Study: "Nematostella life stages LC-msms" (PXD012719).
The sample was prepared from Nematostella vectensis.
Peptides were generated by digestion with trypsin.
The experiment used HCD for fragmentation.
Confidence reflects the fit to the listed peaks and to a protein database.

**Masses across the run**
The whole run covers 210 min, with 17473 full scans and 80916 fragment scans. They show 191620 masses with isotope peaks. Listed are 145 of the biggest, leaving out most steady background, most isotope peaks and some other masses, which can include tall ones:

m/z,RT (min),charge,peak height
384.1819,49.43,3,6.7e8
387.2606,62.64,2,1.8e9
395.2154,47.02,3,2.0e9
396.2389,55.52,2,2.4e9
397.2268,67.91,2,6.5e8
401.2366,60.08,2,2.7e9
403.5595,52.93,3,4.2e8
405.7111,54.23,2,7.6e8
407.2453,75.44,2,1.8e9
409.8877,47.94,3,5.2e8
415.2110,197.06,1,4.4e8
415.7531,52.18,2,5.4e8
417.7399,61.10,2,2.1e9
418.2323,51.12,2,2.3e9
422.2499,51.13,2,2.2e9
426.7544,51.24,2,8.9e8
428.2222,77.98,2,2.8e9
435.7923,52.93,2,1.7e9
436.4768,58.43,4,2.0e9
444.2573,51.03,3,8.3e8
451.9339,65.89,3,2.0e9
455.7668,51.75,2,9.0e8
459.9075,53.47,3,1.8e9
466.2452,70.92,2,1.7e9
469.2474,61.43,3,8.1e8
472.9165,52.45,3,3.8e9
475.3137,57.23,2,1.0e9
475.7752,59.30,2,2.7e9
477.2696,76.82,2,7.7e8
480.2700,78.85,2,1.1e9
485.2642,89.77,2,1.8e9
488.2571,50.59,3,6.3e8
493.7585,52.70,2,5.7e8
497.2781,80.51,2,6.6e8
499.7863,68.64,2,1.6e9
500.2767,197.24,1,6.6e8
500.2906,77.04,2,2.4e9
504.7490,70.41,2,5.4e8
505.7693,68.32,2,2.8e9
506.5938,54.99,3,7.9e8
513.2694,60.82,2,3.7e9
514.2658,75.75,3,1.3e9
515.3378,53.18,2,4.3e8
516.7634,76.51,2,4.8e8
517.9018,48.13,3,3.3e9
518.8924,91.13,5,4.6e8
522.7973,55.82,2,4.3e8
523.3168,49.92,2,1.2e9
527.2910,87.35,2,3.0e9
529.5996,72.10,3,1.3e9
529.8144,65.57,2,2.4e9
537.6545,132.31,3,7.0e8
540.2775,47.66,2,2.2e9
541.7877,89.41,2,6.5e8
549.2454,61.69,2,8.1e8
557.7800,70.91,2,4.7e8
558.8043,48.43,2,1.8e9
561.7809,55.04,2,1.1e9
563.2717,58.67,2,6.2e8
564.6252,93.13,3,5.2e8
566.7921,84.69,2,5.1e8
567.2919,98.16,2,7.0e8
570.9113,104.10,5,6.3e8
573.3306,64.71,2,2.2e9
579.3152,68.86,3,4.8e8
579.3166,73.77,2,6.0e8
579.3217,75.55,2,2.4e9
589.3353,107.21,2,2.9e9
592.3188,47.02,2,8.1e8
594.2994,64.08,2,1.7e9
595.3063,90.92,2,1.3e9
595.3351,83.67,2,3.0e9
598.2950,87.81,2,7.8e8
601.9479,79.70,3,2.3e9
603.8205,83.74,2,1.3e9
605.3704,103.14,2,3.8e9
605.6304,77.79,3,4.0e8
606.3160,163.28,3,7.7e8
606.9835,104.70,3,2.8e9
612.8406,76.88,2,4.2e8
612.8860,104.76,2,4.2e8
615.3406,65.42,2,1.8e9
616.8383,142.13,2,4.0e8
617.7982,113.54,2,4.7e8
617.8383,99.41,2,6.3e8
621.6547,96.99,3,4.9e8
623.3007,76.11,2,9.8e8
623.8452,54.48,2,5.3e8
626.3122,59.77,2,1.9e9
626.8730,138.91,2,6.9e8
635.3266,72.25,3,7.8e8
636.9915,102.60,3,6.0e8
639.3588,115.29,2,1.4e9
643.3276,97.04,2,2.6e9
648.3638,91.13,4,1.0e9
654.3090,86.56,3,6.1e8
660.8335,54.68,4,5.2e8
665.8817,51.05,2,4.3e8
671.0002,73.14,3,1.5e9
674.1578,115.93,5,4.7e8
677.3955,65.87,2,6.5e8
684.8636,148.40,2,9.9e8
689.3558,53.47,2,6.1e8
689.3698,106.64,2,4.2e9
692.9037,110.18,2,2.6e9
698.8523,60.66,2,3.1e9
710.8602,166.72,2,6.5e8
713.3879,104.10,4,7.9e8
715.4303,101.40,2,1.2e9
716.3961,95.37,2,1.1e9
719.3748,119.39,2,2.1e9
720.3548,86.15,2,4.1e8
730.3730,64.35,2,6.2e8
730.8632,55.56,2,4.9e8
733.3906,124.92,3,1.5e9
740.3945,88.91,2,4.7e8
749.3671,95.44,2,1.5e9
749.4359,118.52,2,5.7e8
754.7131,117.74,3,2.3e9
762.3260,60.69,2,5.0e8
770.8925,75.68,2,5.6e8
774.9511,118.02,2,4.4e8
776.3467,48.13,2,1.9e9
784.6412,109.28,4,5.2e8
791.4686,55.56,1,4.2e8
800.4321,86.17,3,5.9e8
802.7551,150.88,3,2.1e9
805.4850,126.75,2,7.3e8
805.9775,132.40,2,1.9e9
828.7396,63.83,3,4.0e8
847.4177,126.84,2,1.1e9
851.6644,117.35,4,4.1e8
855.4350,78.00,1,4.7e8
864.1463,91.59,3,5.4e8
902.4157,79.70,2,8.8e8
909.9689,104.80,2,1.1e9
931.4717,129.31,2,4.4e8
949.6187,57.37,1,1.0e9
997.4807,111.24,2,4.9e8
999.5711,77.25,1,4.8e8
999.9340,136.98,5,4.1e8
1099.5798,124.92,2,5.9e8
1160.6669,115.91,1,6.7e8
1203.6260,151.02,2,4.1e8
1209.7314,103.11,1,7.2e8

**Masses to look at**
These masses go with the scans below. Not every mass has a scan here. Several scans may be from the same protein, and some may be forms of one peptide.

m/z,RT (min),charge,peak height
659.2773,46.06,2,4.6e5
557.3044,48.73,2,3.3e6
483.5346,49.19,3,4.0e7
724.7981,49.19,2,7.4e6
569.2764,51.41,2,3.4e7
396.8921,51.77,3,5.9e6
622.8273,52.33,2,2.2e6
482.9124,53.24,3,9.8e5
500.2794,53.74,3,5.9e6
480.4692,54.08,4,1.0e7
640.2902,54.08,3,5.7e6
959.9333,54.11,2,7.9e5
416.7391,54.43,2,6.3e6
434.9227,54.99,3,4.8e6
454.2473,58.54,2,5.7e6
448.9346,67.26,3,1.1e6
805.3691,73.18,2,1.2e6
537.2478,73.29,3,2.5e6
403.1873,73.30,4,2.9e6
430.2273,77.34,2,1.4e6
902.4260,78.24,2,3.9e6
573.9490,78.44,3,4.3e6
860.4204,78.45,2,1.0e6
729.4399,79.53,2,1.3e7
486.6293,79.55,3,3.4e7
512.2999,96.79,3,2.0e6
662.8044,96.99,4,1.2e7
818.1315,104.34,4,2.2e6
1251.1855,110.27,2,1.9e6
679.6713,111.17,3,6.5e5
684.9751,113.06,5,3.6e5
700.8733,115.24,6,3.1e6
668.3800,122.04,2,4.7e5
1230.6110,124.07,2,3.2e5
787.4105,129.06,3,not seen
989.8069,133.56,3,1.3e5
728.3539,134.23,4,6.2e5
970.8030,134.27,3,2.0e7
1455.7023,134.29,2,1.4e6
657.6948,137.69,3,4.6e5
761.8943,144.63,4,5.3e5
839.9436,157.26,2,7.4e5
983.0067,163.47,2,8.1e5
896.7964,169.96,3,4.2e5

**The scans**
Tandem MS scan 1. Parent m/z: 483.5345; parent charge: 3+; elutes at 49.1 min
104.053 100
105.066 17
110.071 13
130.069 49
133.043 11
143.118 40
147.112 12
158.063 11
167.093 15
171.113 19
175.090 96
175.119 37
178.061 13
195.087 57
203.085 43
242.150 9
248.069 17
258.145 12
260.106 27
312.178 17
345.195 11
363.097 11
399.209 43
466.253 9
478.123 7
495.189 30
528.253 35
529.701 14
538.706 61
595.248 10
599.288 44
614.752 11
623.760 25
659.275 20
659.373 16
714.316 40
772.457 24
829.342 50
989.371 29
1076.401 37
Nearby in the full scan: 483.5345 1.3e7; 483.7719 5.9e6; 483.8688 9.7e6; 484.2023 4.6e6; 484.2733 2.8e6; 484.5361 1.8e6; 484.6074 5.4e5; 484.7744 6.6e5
Hits:
  MAGLSC[+57.0215]DDAESHR (confident)
Peak annotations:
175.119: y1
312.178: y2
399.209: y3
528.253: y4
599.288: y5
714.316: y6
829.342: y7
989.371: y8
495.189: y8^2
1076.401: y9
538.706: y9^2
595.248: y10^2
623.760: y11^2
659.275: y12^2
203.085: b2
260.106: b3
529.701: y9-H2O^2
614.752: y11-H2O^2
175.090: a2
143.118: int(GL-CO)
171.113: int(GL)
242.150: int(AGL)
248.069: int(SC[+57.0215])
258.145: int(GLS)
363.097: int(SC[+57.0215]D)
478.123: int(SC[+57.0215]DD)
104.053: immonium M
110.071: immonium H
133.043: immonium C(cam)

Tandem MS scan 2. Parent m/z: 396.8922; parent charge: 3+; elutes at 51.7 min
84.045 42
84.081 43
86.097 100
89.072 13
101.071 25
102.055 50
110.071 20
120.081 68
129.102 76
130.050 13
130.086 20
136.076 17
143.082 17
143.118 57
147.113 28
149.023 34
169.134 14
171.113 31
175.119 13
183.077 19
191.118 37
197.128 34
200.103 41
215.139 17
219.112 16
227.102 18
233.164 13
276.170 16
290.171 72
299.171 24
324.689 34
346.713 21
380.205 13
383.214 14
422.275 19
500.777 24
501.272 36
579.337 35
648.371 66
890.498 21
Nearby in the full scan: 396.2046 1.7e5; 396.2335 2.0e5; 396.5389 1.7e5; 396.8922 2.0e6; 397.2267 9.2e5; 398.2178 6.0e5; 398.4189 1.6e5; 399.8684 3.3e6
Hits:
  VAQLEPEFKK (confident)
Peak annotations:
147.113: y1
422.275: y3
648.371: y5
324.689: y5^2
890.498: y7
171.113: b2
299.171: b3
129.102: y1-H2O
130.086: y1-NH3
380.205: y6-H2O^2
500.777: y8-H2O^2
501.272: y8-NH3^2
143.118: a2
200.103: int(AQ)
227.102: int(EP)
276.170: int(FK)
84.045: immonium E-H2O
84.081: immonium K-NH3
86.097: immonium L/I
101.071: immonium Q
102.055: immonium E
120.081: immonium F

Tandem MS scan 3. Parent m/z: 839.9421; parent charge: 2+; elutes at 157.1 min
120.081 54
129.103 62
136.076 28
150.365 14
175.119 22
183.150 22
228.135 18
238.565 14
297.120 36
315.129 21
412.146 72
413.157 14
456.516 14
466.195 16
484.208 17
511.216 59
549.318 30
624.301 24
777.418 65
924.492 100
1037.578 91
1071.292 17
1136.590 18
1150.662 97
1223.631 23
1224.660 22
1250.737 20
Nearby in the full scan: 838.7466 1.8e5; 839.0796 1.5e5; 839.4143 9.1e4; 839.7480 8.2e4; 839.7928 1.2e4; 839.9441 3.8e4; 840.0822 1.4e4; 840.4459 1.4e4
Hits:
  EGQDVLLFIDNIFR (confident)
Peak annotations:
175.119: y1
549.318: y4
777.418: y6
924.492: y7
1037.578: y8
1150.662: y9
315.129: b3
297.120: b3-H2O
412.146: b4-H2O
511.216: b5-H2O
624.301: b6-H2O
228.135: int(NI)
120.081: immonium F

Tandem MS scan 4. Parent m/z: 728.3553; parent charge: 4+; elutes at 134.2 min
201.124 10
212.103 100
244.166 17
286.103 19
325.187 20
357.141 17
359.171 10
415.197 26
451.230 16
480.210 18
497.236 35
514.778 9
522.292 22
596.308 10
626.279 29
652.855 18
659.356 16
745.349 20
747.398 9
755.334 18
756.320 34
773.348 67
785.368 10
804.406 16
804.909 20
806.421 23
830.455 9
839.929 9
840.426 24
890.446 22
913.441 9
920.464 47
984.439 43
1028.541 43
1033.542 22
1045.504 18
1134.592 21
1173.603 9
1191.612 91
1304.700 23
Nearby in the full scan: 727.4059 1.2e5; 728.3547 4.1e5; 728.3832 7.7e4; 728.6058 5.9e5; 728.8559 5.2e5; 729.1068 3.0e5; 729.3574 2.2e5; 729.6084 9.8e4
Hits:
  PNLGDEFPNFTADSTIGTINFHDFIK (confident)
Peak annotations:
522.292: y4
659.356: y5
806.421: y6
920.464: y7
1033.542: y8
1134.592: y9
1191.612: y10
596.308: y10^2
1304.700: y11
652.855: y11^2
804.406: y14^2
839.929: y15^2
890.446: y16^2
212.103: b2
325.187: b3
497.236: b5
626.279: b6
773.348: b7
984.439: b9
1173.603: y10-H2O
480.210: b5-NH3
755.334: b7-H2O
756.320: b7-NH3
745.349: a7
359.171: int(FPN)
804.909: y14^2 13C

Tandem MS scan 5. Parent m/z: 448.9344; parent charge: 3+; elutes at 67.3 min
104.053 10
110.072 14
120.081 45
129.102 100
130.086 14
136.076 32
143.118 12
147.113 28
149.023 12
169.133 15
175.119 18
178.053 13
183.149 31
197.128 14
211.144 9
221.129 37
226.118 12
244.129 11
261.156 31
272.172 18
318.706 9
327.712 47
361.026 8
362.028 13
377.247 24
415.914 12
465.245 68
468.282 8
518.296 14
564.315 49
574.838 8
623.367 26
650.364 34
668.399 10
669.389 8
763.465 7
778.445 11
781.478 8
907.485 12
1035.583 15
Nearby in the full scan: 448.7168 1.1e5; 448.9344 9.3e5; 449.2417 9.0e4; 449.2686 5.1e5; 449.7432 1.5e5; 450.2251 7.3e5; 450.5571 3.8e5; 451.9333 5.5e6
Hits:
  VPLKETIVGFNK (confident)
Peak annotations:
147.113: y1
261.156: y2
465.245: y4
564.315: y5
778.445: y7
907.485: y8
1035.583: y9
518.296: y9^2
574.838: y10^2
623.367: y11^2
415.914: y11^3
197.128: b2
668.399: b6
781.478: b7
129.102: y1-H2O
130.086: y1-NH3
244.129: y2-NH3
211.144: b4-NH3^2
763.465: b7-H2O
169.133: a2
468.282: int(PLKE)
120.081: immonium F

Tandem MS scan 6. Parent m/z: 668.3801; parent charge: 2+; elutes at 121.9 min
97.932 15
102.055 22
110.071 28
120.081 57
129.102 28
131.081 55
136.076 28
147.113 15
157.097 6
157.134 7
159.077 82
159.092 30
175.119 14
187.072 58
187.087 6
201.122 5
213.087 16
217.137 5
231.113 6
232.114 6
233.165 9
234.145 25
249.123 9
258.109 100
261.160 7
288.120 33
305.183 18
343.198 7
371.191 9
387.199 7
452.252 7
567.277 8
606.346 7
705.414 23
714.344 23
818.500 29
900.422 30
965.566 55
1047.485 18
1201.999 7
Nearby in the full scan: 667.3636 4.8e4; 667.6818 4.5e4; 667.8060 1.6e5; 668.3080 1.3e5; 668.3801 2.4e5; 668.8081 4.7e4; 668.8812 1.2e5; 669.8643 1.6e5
Hits:
  DAAIFLVTSLASK (confident)
Peak annotations:
147.113: y1
234.145: y2
305.183: y3
606.346: y6
705.414: y7
818.500: y8
965.566: y9
187.072: b2
258.109: b3
371.191: b4
129.102: y1-H2O
159.077: a2
343.198: a4
201.122: int(VT)
233.165: int(IF-CO)
261.160: int(IF)
120.081: immonium F

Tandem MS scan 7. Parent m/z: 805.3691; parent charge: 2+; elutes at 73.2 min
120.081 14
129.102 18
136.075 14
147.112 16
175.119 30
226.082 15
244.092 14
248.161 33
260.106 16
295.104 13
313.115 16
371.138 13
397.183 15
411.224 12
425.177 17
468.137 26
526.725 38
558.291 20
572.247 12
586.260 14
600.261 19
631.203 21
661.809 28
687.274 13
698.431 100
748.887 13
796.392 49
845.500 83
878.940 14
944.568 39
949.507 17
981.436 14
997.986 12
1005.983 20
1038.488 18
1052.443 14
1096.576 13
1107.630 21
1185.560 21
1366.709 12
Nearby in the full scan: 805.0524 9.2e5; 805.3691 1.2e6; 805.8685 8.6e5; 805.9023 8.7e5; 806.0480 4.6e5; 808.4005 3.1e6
Hits:
  ASEHFDLHDFYTK (confident)
Peak annotations:
147.112: y1
248.161: y2
411.224: y3
558.291: y4
1038.488: y8
1185.560: y9
661.809: y10^2
425.177: b4
572.247: b5
687.274: b6
1052.443: b9
526.725: b9^2
600.261: b10^2
129.102: y1-H2O
397.183: y6-NH3^2
120.081: immonium F
136.075: immonium Y

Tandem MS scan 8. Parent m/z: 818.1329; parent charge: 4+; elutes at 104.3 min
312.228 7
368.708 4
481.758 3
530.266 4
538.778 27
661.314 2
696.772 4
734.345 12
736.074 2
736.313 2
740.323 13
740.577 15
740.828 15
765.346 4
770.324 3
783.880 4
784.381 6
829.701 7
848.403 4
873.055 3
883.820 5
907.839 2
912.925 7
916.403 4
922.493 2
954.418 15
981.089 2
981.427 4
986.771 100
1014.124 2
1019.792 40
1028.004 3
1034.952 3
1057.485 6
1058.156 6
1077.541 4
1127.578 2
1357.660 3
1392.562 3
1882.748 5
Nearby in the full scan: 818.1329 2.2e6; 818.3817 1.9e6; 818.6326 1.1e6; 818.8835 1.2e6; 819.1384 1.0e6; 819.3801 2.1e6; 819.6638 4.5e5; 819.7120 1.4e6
Hits:
  VIVPNMEFRDEDEEVFEDNPEEYIRR (confident)
Peak annotations:
368.708: y5^2
481.758: y7^2
538.778: y8^2
734.345: y11^2
783.880: y12^2
848.403: y13^2
912.925: y14^2
1034.952: y16^2
829.701: y19^3
916.403: y21^3
954.418: y22^3
986.771: y23^3
740.323: y23^4
1019.792: y24^3
1057.485: y25^3
312.228: b3
530.266: y8-NH3^2
740.577: y23^4 13C
740.828: y23^4 13C2
784.381: y12^2 13C

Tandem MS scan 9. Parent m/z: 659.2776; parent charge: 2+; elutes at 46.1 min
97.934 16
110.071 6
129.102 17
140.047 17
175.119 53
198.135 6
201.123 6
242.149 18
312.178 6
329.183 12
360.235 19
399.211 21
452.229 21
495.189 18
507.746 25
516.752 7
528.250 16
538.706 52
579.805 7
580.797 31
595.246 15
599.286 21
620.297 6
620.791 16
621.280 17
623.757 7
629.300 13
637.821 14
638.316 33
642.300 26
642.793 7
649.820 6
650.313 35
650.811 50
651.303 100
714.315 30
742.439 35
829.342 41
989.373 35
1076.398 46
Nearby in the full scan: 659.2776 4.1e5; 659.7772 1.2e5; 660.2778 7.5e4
Relative to scan 1, this peptide measures about 131.04 Da lighter. The peaks in common include that scan's y6, y7, y8, y8^2, y9, y9^2, y10^2 and y11^2.
Hits:
  AGLSC[+57.0215]DDAESHR (confident)
Peak annotations:
175.119: y1
312.178: y2
399.211: y3
528.250: y4
599.286: y5
714.315: y6
829.342: y7
989.373: y8
495.189: y8^2
1076.398: y9
538.706: y9^2
595.246: y10^2
623.757: y11^2
242.149: b3
329.183: b4
201.123: int(LS)
110.071: immonium H

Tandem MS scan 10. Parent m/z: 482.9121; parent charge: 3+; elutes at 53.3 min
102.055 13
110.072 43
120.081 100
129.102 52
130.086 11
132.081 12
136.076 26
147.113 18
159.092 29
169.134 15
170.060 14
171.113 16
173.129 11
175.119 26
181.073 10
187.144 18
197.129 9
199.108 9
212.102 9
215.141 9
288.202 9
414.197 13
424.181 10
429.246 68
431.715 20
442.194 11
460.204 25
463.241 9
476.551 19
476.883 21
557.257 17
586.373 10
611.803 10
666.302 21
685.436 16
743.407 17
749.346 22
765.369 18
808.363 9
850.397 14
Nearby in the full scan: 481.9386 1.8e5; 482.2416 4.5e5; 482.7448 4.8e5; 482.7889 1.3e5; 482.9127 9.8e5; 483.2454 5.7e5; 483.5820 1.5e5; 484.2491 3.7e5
Hits:
  KESDPFGGTVPNAK (fairly confident)
Peak annotations:
147.113: y1
429.246: y4
743.407: y8
460.204: b4
557.257: b5
129.102: y1-H2O
130.086: y1-NH3
442.194: b4-H2O
102.055: immonium E
120.081: immonium F

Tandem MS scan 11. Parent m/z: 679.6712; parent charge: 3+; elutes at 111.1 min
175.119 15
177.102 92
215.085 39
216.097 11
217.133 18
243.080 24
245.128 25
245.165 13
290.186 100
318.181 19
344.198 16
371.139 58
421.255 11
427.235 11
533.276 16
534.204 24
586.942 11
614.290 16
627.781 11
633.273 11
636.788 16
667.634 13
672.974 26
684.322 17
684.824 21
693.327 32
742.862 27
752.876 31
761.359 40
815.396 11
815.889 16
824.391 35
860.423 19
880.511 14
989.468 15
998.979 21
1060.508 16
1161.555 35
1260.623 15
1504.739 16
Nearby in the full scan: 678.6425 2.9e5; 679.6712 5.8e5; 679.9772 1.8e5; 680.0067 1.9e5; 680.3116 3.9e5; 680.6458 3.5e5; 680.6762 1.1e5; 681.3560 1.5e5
Hits:
  [+57.0215]-FLSQPFVTAEVFTGHDGK (leaning)
Peak annotations:
614.290: y6
761.359: y7
860.423: y8
989.468: y9
1060.508: y10
1161.555: y11
1260.623: y12
1504.739: y14
752.876: y14^2
318.181: b2
533.276: b4
177.102: a1
290.186: a2
216.097: int(SQ)
217.133: int(PF-CO)
245.128: int(PF)
344.198: int(PFV)

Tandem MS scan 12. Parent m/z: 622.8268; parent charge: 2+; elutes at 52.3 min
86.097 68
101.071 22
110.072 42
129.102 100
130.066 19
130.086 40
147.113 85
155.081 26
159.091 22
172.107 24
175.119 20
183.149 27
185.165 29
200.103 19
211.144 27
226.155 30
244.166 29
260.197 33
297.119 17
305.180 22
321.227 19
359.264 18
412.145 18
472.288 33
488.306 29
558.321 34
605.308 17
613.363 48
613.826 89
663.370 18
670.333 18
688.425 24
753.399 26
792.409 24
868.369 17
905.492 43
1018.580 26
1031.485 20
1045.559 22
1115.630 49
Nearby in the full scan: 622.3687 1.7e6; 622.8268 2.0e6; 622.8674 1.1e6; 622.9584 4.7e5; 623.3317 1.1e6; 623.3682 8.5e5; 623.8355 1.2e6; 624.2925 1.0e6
Hits:
  QANDQTVEVIK (confident)
Peak annotations:
147.113: y1
260.197: y2
359.264: y3
488.306: y4
688.425: y6
1045.559: y9
200.103: b2
129.102: y1-H2O
130.086: y1-NH3
297.119: b3-NH3
412.145: b4-NH3
101.071: a1
172.107: a2
613.826: parent-H2O^2
86.097: immonium L/I

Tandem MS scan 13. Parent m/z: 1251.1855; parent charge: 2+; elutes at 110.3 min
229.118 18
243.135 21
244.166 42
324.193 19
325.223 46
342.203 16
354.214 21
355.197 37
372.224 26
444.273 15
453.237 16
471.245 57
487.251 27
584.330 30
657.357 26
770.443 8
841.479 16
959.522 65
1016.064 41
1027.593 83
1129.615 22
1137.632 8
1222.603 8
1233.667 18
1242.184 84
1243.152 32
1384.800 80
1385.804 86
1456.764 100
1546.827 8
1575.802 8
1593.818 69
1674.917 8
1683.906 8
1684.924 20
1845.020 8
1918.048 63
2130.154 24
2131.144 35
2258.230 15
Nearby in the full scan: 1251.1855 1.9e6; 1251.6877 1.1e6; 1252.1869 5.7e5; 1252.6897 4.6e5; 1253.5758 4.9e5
Hits:
  EVIELPVKHPELFEALGIDQPK (confident)
Peak annotations:
244.166: y2
372.224: y3
487.251: y4
657.357: y6
770.443: y7
841.479: y8
1456.764: y13
1593.818: y14
1918.048: y17
959.522: y17^2
1016.064: y18^2
229.118: b2
342.203: b3
471.245: b4
584.330: b5
1845.020: b16
2130.154: b19
2258.230: b20
1129.615: b20^2
354.214: y3-H2O
355.197: y3-NH3
324.193: b3-H2O
453.237: b4-H2O
1027.593: b9-H2O
1242.184: parent-H2O^2
243.135: int(IE)
325.223: int(PVK)
2131.144: b19 13C

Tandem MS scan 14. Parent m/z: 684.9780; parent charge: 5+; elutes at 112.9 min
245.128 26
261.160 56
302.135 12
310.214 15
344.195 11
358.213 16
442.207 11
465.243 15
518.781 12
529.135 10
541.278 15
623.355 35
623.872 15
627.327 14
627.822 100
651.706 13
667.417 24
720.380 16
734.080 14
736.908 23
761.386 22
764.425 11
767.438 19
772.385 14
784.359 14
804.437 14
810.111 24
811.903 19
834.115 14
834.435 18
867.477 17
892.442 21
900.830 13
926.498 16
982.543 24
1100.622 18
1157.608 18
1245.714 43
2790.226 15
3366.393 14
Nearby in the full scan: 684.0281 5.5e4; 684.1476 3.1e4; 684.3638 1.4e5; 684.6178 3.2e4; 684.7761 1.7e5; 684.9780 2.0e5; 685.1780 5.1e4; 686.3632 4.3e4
Hits:
  FLSQPFVTAEVFTGHDGKLVPLKETIVGFNK at M+2 (tentative)
Peak annotations:
465.243: y4
1245.714: y11
623.355: y11^2
1100.622: y20^2
734.080: y20^3
810.111: y22^3
867.477: y24^3
261.160: b2
720.380: b6
302.135: int(TAE)
310.214: int(LVP)
344.195: int(PFV)

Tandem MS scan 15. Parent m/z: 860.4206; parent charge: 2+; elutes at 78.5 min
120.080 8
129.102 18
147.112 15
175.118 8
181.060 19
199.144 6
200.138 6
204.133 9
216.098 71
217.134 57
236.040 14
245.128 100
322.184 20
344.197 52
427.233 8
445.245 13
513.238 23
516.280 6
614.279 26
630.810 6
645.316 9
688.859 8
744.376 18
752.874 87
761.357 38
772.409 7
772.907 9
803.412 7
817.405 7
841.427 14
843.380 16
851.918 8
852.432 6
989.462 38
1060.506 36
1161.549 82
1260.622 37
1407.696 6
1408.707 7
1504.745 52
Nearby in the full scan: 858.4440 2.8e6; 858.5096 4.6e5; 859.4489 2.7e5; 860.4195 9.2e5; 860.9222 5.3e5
Hits:
  SQPFVTAEVFTGHDGK (confident)
Peak annotations:
147.112: y1
204.133: y2
513.238: y5
614.279: y6
761.357: y7
989.462: y9
1060.506: y10
1161.549: y11
1260.622: y12
630.810: y12^2
1407.696: y13
1504.745: y14
752.874: y14^2
216.098: b2
129.102: y1-H2O
843.380: b8-NH3
851.918: parent-NH3^2
217.134: int(PF-CO)
245.128: int(PF)
344.197: int(PFV)
445.245: int(PFVT)
516.280: int(PFVTA)
120.080: immonium F
1408.707: y13 13C

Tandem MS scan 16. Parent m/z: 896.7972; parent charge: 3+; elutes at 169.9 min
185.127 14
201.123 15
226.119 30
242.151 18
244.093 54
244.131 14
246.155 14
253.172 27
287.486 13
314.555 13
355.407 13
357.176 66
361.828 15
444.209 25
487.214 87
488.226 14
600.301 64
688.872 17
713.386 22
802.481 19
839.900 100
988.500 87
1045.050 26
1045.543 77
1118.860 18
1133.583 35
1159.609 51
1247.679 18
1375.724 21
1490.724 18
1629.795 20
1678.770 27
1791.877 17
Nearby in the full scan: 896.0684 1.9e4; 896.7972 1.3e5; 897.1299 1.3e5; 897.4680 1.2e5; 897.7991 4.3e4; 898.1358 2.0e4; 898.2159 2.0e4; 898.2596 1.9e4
Hits:
  [+43.0058]-SLQDIIAILGMDELSEDDKLTVAR (tentative)
Peak annotations:
246.155: y2
802.481: y7
1133.583: y10
1375.724: y12
1490.724: y13
1678.770: y15
839.900: y15^2
1791.877: y16
988.500: y18^2
1045.050: y19^2
244.131: b2
487.214: b4
600.301: b5
713.386: b6
226.119: b2-H2O
185.127: int(IA)
201.123: int(LS)
242.151: int(LQ)
244.093: int(QD)
357.176: int(LQD)

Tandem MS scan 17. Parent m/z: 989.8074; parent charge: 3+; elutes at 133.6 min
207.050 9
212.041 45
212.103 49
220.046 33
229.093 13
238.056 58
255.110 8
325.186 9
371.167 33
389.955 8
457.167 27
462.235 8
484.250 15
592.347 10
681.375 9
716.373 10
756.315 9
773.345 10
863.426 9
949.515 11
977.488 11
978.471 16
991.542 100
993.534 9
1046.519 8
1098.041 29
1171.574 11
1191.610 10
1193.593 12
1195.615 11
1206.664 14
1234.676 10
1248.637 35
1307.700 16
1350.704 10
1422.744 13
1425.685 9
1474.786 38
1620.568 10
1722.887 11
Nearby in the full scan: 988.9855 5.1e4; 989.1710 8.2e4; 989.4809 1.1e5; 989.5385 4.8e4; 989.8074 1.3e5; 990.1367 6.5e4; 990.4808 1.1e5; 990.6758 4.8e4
Hits:
  PNLGDEFPNFTADSTIGTINFH[+57.0215]DFIK (doubtful)
Peak annotations:
716.373: y5
977.488: y7
1191.610: y9
1248.637: y10
1098.041: y19^2
1171.574: y20^2
212.103: b2
325.186: b3
773.345: b7
756.315: b7-NH3

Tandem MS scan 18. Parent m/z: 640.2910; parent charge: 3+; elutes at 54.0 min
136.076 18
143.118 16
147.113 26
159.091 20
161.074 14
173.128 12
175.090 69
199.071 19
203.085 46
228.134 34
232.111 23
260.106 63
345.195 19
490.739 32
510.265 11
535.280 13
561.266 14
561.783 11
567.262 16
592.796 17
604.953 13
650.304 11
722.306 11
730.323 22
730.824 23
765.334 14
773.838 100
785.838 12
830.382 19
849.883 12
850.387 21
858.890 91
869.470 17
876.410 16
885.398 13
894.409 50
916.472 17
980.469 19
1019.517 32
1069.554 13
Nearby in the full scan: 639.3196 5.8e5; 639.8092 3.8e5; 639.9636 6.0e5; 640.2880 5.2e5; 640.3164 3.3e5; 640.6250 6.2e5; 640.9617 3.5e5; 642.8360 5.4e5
Compared with scan 1, this peptide measures about 470.27 Da heavier. Recurring here: scan 1's b2 and b3. Moved by the same mass, divided by the ion's charge: scan 1's y3 to 869.470 (y7 here), y5 to 1069.554 (y9 here), y8^2 to 730.323 (y12^2 here), y9^2 to 773.838 (y13^2 here), y10^2 to 830.382 (y14^2 here).
Hits:
  MAGLSC[+57.0215]DDAESHRGWVK (confident)
Peak annotations:
147.113: y1
869.470: y7
1069.554: y9
535.280: y9^2
592.796: y10^2
650.304: y11^2
730.323: y12^2
773.838: y13^2
830.382: y14^2
858.890: y15^2
894.409: y16^2
203.085: b2
260.106: b3
849.883: y15-H2O^2
885.398: y16-H2O^2
175.090: a2
232.111: a3
159.091: immonium W
730.824: y12^2 13C
850.387: y15-H2O^2 13C

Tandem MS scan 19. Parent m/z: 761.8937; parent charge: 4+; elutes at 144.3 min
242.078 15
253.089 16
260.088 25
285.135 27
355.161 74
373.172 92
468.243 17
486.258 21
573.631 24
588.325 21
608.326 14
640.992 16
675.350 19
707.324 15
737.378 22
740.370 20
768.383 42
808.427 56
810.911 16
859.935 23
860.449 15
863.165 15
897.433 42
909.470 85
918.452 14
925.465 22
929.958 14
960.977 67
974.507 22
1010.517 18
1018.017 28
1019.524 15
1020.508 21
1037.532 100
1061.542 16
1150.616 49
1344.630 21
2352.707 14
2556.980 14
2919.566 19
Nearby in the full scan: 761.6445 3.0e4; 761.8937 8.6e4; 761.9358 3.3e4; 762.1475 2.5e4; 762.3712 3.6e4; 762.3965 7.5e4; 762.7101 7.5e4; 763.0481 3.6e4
Hits:
  FHEQPVIAIFHHYVMALLEQYQTTK at M+1 (fairly confident)
Peak annotations:
768.383: y6
897.433: y7
1010.517: y8
1061.542: y17^2
285.135: b2
486.258: b12^3
859.935: b14^2
573.631: b14^3
925.465: b15^2
960.977: b16^2
640.992: b16^3
355.161: int(EQP)

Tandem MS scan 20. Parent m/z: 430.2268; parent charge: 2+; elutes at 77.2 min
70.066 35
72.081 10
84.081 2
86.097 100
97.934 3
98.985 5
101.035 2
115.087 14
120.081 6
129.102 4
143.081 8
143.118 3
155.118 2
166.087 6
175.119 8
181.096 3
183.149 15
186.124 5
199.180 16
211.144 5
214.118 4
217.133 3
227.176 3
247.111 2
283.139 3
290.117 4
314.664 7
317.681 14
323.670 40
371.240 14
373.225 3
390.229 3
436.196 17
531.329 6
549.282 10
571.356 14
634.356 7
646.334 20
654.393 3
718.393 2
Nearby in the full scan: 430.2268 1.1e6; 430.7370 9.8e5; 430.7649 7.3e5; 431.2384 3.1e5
Hits:
  [+43.0058]-GLPLTC[+57.0215]R (fairly confident)
Peak annotations:
175.119: y1
436.196: y3
549.282: y4
646.334: y5
323.670: y5^2
101.035: b1
214.118: b2
314.664: y5-H2O^2
186.124: a2
183.149: int(LP-CO)
211.144: int(LP)
70.066: immonium P
86.097: immonium L/I

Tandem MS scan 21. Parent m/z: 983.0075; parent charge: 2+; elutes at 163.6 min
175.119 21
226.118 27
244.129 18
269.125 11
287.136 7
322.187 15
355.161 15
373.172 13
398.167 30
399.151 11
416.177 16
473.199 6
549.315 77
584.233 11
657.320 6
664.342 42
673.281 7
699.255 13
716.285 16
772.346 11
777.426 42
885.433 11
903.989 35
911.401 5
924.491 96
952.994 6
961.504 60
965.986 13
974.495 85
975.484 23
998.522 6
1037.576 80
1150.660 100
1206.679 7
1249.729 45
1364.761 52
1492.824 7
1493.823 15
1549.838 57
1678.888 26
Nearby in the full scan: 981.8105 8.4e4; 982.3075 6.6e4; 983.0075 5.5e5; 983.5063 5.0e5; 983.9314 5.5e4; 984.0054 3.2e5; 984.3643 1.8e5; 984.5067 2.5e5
Compared with scan 3, the neutral mass is about 286.13 Da heavier. The peaks in common include that scan's y1, y4, y6, y7, y8 and y9.
Hits:
  [+43.0058]-DKEGQDVLLFIDNIFR (fairly confident)
Peak annotations:
175.119: y1
322.187: y2
549.315: y4
664.342: y5
777.426: y6
924.491: y7
1037.576: y8
1150.660: y9
1249.729: y10
1364.761: y11
1492.824: y12
1549.838: y13
1678.888: y14
903.989: y15^2
287.136: b2
416.177: b3
473.199: b4
716.285: b6
269.125: b2-H2O
398.167: b3-H2O
399.151: b3-NH3
584.233: b5-NH3
699.255: b6-NH3
911.401: b8-NH3
974.495: parent-NH3^2

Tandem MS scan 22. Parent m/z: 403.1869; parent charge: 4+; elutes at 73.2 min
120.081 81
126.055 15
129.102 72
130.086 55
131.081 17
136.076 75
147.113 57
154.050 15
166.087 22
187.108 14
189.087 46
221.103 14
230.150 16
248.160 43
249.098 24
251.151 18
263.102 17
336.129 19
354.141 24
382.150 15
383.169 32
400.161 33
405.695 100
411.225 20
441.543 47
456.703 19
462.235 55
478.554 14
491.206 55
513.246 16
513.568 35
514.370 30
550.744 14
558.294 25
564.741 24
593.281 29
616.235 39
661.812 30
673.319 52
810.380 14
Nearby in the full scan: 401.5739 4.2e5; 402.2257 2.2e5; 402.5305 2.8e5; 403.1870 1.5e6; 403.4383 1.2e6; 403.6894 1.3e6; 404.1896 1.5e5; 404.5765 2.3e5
Same neutral mass as scan 7, at another charge and at about the same time. The peaks in common include that scan's y1, y2, y3, y4 and y10^2.
Hits:
  ASEHFDLHDFYTK (confident)
Peak annotations:
147.113: y1
248.160: y2
411.225: y3
558.294: y4
673.319: y5
810.380: y6
405.695: y6^2
462.235: y7^2
593.281: y9^2
661.812: y10^2
441.543: y10^3
513.568: y12^3
129.102: y1-H2O
130.086: y1-NH3
230.150: y2-H2O
131.081: a2
251.151: int(LH)
263.102: int(FD)
336.129: int(SEH-H2O)
354.141: int(SEH)
400.161: int(HFD)
513.246: int(HFDL)
120.081: immonium F
136.076: immonium Y

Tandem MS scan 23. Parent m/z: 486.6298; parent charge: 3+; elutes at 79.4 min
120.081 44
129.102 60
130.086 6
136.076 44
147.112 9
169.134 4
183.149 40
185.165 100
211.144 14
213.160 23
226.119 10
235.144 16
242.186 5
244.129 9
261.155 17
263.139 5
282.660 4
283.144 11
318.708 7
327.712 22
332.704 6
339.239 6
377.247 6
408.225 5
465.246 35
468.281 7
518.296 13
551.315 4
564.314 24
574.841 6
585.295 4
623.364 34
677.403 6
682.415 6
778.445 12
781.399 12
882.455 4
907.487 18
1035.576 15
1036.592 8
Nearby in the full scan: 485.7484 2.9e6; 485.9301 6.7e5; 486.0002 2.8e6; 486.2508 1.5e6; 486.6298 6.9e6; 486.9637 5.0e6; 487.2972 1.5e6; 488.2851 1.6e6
Compared with scan 5, the neutral mass is about 113.09 Da heavier. Recurring here: scan 5's y4, y5, y7, y8, y9, y9^2, y10^2 and y11^2.
Hits:
  LVPLKETIVGFNK (confident)
Peak annotations:
147.112: y1
261.155: y2
408.225: y3
465.246: y4
564.314: y5
282.660: y5^2
677.403: y6
778.445: y7
907.487: y8
1035.576: y9
518.296: y9^2
574.841: y10^2
623.364: y11^2
213.160: b2
129.102: y1-H2O
130.086: y1-NH3
244.129: y2-NH3
185.165: a2
183.149: int(PL-CO)
211.144: int(PL)
242.186: int(LK)
339.239: int(PLK)
468.281: int(PLKE)
682.415: int(PLKETI)
120.081: immonium F

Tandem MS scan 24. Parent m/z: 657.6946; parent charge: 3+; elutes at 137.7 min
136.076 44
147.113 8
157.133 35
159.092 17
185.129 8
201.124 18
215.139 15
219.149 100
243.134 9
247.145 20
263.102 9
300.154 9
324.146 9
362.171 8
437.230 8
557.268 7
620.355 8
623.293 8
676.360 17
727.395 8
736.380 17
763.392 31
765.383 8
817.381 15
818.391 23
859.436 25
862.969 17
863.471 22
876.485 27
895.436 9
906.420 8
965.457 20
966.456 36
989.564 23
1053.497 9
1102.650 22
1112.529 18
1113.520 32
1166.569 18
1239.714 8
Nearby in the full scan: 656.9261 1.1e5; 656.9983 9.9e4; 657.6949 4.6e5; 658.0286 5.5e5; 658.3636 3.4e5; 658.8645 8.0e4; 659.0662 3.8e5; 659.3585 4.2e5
Hits:
  FVDAIWHLLLSTSNNIK (confident)
Peak annotations:
147.113: y1
676.360: y6
763.392: y7
876.485: y8
989.564: y9
1102.650: y10
1239.714: y11
620.355: y11^2
862.969: y15^2
247.145: b2
362.171: b3
859.436: y8-NH3
219.149: a2
157.133: int(AI-CO)
185.129: int(AI)
201.124: int(LS)
300.154: int(DAI)
324.146: int(WH)
437.230: int(IWH)
159.092: immonium W
863.471: y15^2 13C

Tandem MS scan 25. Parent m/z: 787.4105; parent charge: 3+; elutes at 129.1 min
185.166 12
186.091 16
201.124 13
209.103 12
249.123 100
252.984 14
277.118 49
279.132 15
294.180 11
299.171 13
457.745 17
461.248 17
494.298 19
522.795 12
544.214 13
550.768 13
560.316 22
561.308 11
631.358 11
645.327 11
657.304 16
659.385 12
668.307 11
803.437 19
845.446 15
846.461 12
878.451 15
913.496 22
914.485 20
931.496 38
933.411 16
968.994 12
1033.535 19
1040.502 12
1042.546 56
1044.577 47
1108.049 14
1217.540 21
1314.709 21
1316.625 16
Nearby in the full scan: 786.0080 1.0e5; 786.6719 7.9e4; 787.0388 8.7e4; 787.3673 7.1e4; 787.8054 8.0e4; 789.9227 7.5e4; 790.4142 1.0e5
Hits:
  FESGDFHLINGVLQTAHSLFK (fairly confident)
Peak annotations:
294.180: y2
494.298: y4
631.358: y5
803.437: y7
931.496: y8
1044.577: y9
522.795: y9^2
1314.709: y12
1042.546: y19^2
277.118: b2
933.411: b8
1217.540: b11
1316.625: b12
913.496: y8-H2O
457.745: y8-NH3^2
1033.535: y19-H2O^2
249.123: a2
201.124: int(SL)
209.103: int(AH)

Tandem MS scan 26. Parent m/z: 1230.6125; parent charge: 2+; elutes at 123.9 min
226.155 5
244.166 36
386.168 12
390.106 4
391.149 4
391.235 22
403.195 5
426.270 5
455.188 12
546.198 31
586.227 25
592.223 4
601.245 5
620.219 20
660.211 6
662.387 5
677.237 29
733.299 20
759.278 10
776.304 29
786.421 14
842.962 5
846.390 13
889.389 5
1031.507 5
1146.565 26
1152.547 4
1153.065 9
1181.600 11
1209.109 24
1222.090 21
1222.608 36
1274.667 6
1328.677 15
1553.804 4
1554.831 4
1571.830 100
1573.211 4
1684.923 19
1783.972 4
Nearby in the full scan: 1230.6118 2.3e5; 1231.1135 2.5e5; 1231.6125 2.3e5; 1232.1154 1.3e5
Hits:
  [+43.0058]-LGGDC[+57.0215]MVIPSIKPEEEGTIFPK (leaning)
Peak annotations:
244.166: y2
391.235: y3
662.387: y6
1146.565: y10
1274.667: y11
1571.830: y14
786.421: y14^2
1684.923: y15
842.962: y15^2
1783.972: y16
386.168: b4
546.198: b5
677.237: b6
776.304: b7
889.389: b8
226.155: y2-H2O
1031.507: y9-H2O
1222.090: parent-NH3^2
390.106: int(GGDC[+57.0215])
391.149: int(C[+57.0215]MV)
426.270: int(PSIK)

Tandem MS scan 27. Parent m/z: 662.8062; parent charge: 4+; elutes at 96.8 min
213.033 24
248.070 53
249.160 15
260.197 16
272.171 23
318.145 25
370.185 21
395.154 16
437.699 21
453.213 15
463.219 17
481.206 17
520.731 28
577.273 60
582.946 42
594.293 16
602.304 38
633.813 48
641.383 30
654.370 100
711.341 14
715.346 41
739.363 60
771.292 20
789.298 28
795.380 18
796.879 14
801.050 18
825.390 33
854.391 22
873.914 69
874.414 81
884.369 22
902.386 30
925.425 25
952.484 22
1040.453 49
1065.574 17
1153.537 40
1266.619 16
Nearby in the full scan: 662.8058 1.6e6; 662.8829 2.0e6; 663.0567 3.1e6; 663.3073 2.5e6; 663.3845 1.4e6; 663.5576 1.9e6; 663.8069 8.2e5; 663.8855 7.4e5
Hits:
  SC[+57.0215]MATHTLPGYYLLDADHGSWPR (leaning)
Peak annotations:
272.171: y2
602.304: y5
739.363: y6
370.185: y6^2
854.391: y7
925.425: y8
463.219: y8^2
1040.453: y9
520.731: y9^2
1153.537: y10
577.273: y10^2
1266.619: y11
633.813: y11^2
715.346: y12^2
796.879: y13^2
825.390: y14^2
873.914: y15^2
582.946: y15^3
801.050: y21^3
248.070: b2
789.298: b7
395.154: b7^2
902.386: b8
771.292: b7-H2O
884.369: b8-H2O
318.145: int(PGY)
481.206: int(PGYY)
594.293: int(PGYYL)
874.414: y15^2 13C

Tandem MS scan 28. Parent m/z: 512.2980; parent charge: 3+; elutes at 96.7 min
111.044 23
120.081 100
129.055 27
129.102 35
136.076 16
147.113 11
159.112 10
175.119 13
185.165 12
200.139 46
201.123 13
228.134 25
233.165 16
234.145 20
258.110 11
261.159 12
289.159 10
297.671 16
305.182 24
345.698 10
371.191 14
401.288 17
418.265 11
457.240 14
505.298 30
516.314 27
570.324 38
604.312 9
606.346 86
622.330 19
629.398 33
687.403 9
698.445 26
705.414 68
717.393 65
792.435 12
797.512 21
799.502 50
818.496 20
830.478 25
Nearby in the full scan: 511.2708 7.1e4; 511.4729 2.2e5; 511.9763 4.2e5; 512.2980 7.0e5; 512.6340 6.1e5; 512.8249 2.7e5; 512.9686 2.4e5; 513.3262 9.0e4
Compared with scan 6, the neutral mass is about 199.13 Da heavier. The peaks in common include scan 6's y1, y2, y3, y6, y7 and y8. Shifted by that mass: scan 6's b3 to 457.240 (b5 here), b4 to 570.324 (b6 here).
Hits:
  AKDAAIFLVTSLASK (confident)
Peak annotations:
147.113: y1
234.145: y2
305.182: y3
418.265: y4
505.298: y5
606.346: y6
705.414: y7
818.496: y8
200.139: b2
457.240: b5
570.324: b6
717.393: b7
830.478: b8
129.102: y1-H2O
201.123: y4-NH3^2
687.403: y7-H2O
233.165: int(IF-CO)
258.110: int(DAA)
261.159: int(IF)
371.191: int(DAAI)
120.081: immonium F

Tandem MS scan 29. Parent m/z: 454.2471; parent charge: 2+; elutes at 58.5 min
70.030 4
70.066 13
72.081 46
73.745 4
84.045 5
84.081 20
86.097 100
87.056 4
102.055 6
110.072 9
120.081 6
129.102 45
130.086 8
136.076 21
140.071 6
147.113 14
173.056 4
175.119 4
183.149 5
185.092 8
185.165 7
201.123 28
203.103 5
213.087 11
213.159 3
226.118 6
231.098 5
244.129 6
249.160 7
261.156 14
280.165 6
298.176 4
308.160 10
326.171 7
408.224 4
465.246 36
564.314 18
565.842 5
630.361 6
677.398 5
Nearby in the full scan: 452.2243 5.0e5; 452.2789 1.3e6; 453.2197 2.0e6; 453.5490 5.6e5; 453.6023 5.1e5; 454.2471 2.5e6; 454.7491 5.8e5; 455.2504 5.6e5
Against scan 5, this peptide measures about 437.30 Da lighter. Shared peaks include scan 5's y1, y2, y4 and y5. Moved by the same mass: scan 5's b6 to 231.098 (b2 here).
Hits:
  ETIVGFNK (confident)
Peak annotations:
147.113: y1
261.156: y2
408.224: y3
465.246: y4
564.314: y5
677.398: y6
231.098: b2
129.102: y1-H2O
130.086: y1-NH3
244.129: y2-NH3
213.087: b2-H2O
326.171: b3-H2O
102.055: a1
203.103: a2
185.165: int(IV-CO)
213.159: int(IV)
72.081: immonium V
84.045: immonium E-H2O
84.081: immonium K-NH3
86.097: immonium L/I
87.056: immonium N
120.081: immonium F

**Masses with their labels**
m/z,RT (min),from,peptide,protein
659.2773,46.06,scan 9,AGLSC[+57.0215]DDAESHR,Thioredoxin domain-containing protein (A7RMT9)
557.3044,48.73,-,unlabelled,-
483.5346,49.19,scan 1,MAGLSC[+57.0215]DDAESHR,Thioredoxin domain-containing protein (A7RMT9)
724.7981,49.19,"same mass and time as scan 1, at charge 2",MAGLSC[+57.0215]DDAESHR,Thioredoxin domain-containing protein (A7RMT9)
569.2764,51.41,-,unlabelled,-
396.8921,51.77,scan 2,VAQLEPEFKK,Thioredoxin domain-containing protein (A7RMT9)
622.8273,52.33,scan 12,QANDQTVEVIK,Epidermal retinol dehydrogenase 2 (A7SZ09)
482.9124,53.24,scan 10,KESDPFGGTVPNAK,Exportin-2 (A7S4K7)
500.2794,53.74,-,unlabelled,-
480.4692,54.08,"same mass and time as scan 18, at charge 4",MAGLSC[+57.0215]DDAESHRGWVK,Thioredoxin domain-containing protein (A7RMT9)
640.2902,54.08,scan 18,MAGLSC[+57.0215]DDAESHRGWVK,Thioredoxin domain-containing protein (A7RMT9)
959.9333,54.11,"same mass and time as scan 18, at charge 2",MAGLSC[+57.0215]DDAESHRGWVK,Thioredoxin domain-containing protein (A7RMT9)
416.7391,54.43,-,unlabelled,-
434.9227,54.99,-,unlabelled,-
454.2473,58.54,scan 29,ETIVGFNK,ATP synthase subunit beta (A7SPP0)
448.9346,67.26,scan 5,VPLKETIVGFNK,ATP synthase subunit beta (A7SPP0)
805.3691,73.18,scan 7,ASEHFDLHDFYTK,Exportin-2 (A7S4K7)
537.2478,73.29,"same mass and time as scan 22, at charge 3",ASEHFDLHDFYTK,Exportin-2 (A7S4K7)
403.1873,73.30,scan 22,ASEHFDLHDFYTK,Exportin-2 (A7S4K7)
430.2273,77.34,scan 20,[+43.0058]-GLPLTC[+57.0215]R,Thioredoxin domain-containing protein (A7RMT9)
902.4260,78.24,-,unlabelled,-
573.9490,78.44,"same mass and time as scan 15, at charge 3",SQPFVTAEVFTGHDGK,ATP synthase subunit beta (A7SPP0)
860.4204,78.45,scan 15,SQPFVTAEVFTGHDGK,ATP synthase subunit beta (A7SPP0)
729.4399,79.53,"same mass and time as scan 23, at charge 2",LVPLKETIVGFNK,ATP synthase subunit beta (A7SPP0)
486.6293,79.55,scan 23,LVPLKETIVGFNK,ATP synthase subunit beta (A7SPP0)
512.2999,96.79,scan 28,AKDAAIFLVTSLASK,Exportin-2 (A7S4K7)
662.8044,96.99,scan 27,SC[+57.0215]MATHTLPGYYLLDADHGSWPR (uncertain),-
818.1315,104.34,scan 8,VIVPNMEFRDEDEEVFEDNPEEYIRR,Exportin-2 (A7S4K7)
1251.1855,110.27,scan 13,EVIELPVKHPELFEALGIDQPK,26S proteasome regulatory subunit 8 (A7RGH4)
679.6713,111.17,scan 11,[+57.0215]-FLSQPFVTAEVFTGHDGK (uncertain),"ATP synthase subunit beta (A7SPP0), if the peptide is right"
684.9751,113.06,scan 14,FLSQPFVTAEVFTGHDGKLVPLKETIVGFNK at M+2 (uncertain),"ATP synthase subunit beta (A7SPP0), if the peptide is right"
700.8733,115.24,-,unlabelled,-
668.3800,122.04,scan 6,DAAIFLVTSLASK,Exportin-2 (A7S4K7)
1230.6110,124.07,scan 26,[+43.0058]-LGGDC[+57.0215]MVIPSIKPEEEGTIFPK (uncertain),"Thioredoxin domain-containing protein (A7RMT9), if the peptide is right"
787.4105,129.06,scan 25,FESGDFHLINGVLQTAHSLFK,Exportin-2 (A7S4K7)
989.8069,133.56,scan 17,PNLGDEFPNFTADSTIGTINFH[+57.0215]DFIK (only a guess),"Thioredoxin domain-containing protein (A7RMT9), if the peptide is right"
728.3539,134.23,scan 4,PNLGDEFPNFTADSTIGTINFHDFIK,Thioredoxin domain-containing protein (A7RMT9)
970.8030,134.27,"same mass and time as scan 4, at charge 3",PNLGDEFPNFTADSTIGTINFHDFIK,Thioredoxin domain-containing protein (A7RMT9)
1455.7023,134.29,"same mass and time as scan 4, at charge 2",PNLGDEFPNFTADSTIGTINFHDFIK,Thioredoxin domain-containing protein (A7RMT9)
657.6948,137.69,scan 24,FVDAIWHLLLSTSNNIK,Exportin-2 (A7S4K7)
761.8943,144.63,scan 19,FHEQPVIAIFHHYVMALLEQYQTTK at M+1,Exportin-2 (A7S4K7)
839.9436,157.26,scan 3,EGQDVLLFIDNIFR,ATP synthase subunit beta (A7SPP0)
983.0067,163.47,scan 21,[+43.0058]-DKEGQDVLLFIDNIFR,ATP synthase subunit beta (A7SPP0)
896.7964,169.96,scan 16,[+43.0058]-SLQDIIAILGMDELSEDDKLTVAR (only a guess),"ATP synthase subunit beta (A7SPP0), if the peptide is right"

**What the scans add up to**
- Scans 1, 2, 4, 9, 18 and 20: 6 peptides of Thioredoxin domain-containing protein (NEMVEDRAFT_v1g234225, A7RMT9). These scans cover residues 2-27, 51-60, 65-81 and 125-131 of its 224 residues. Scans 17 and 26 may belong here too.
- Scans 3, 5, 15, 21, 23 and 29: 6 peptides of ATP synthase subunit beta (NEMVEDRAFT_v1g230667, A7SPP0). These scans cover residues 183-198 and 353-381 of its 416 residues. Scans 11, 14 and 16 may belong here too.
- Scans 6, 7, 8, 10, 19, 22, 24, 25 and 28: 8 peptides of Exportin-2 (NEMVEDRAFT_v1g185581, A7S4K7). These scans cover residues 96-116, 251-267, 305-330, 354-378, 384-398, 409-421 and 867-880 of its 926 residues.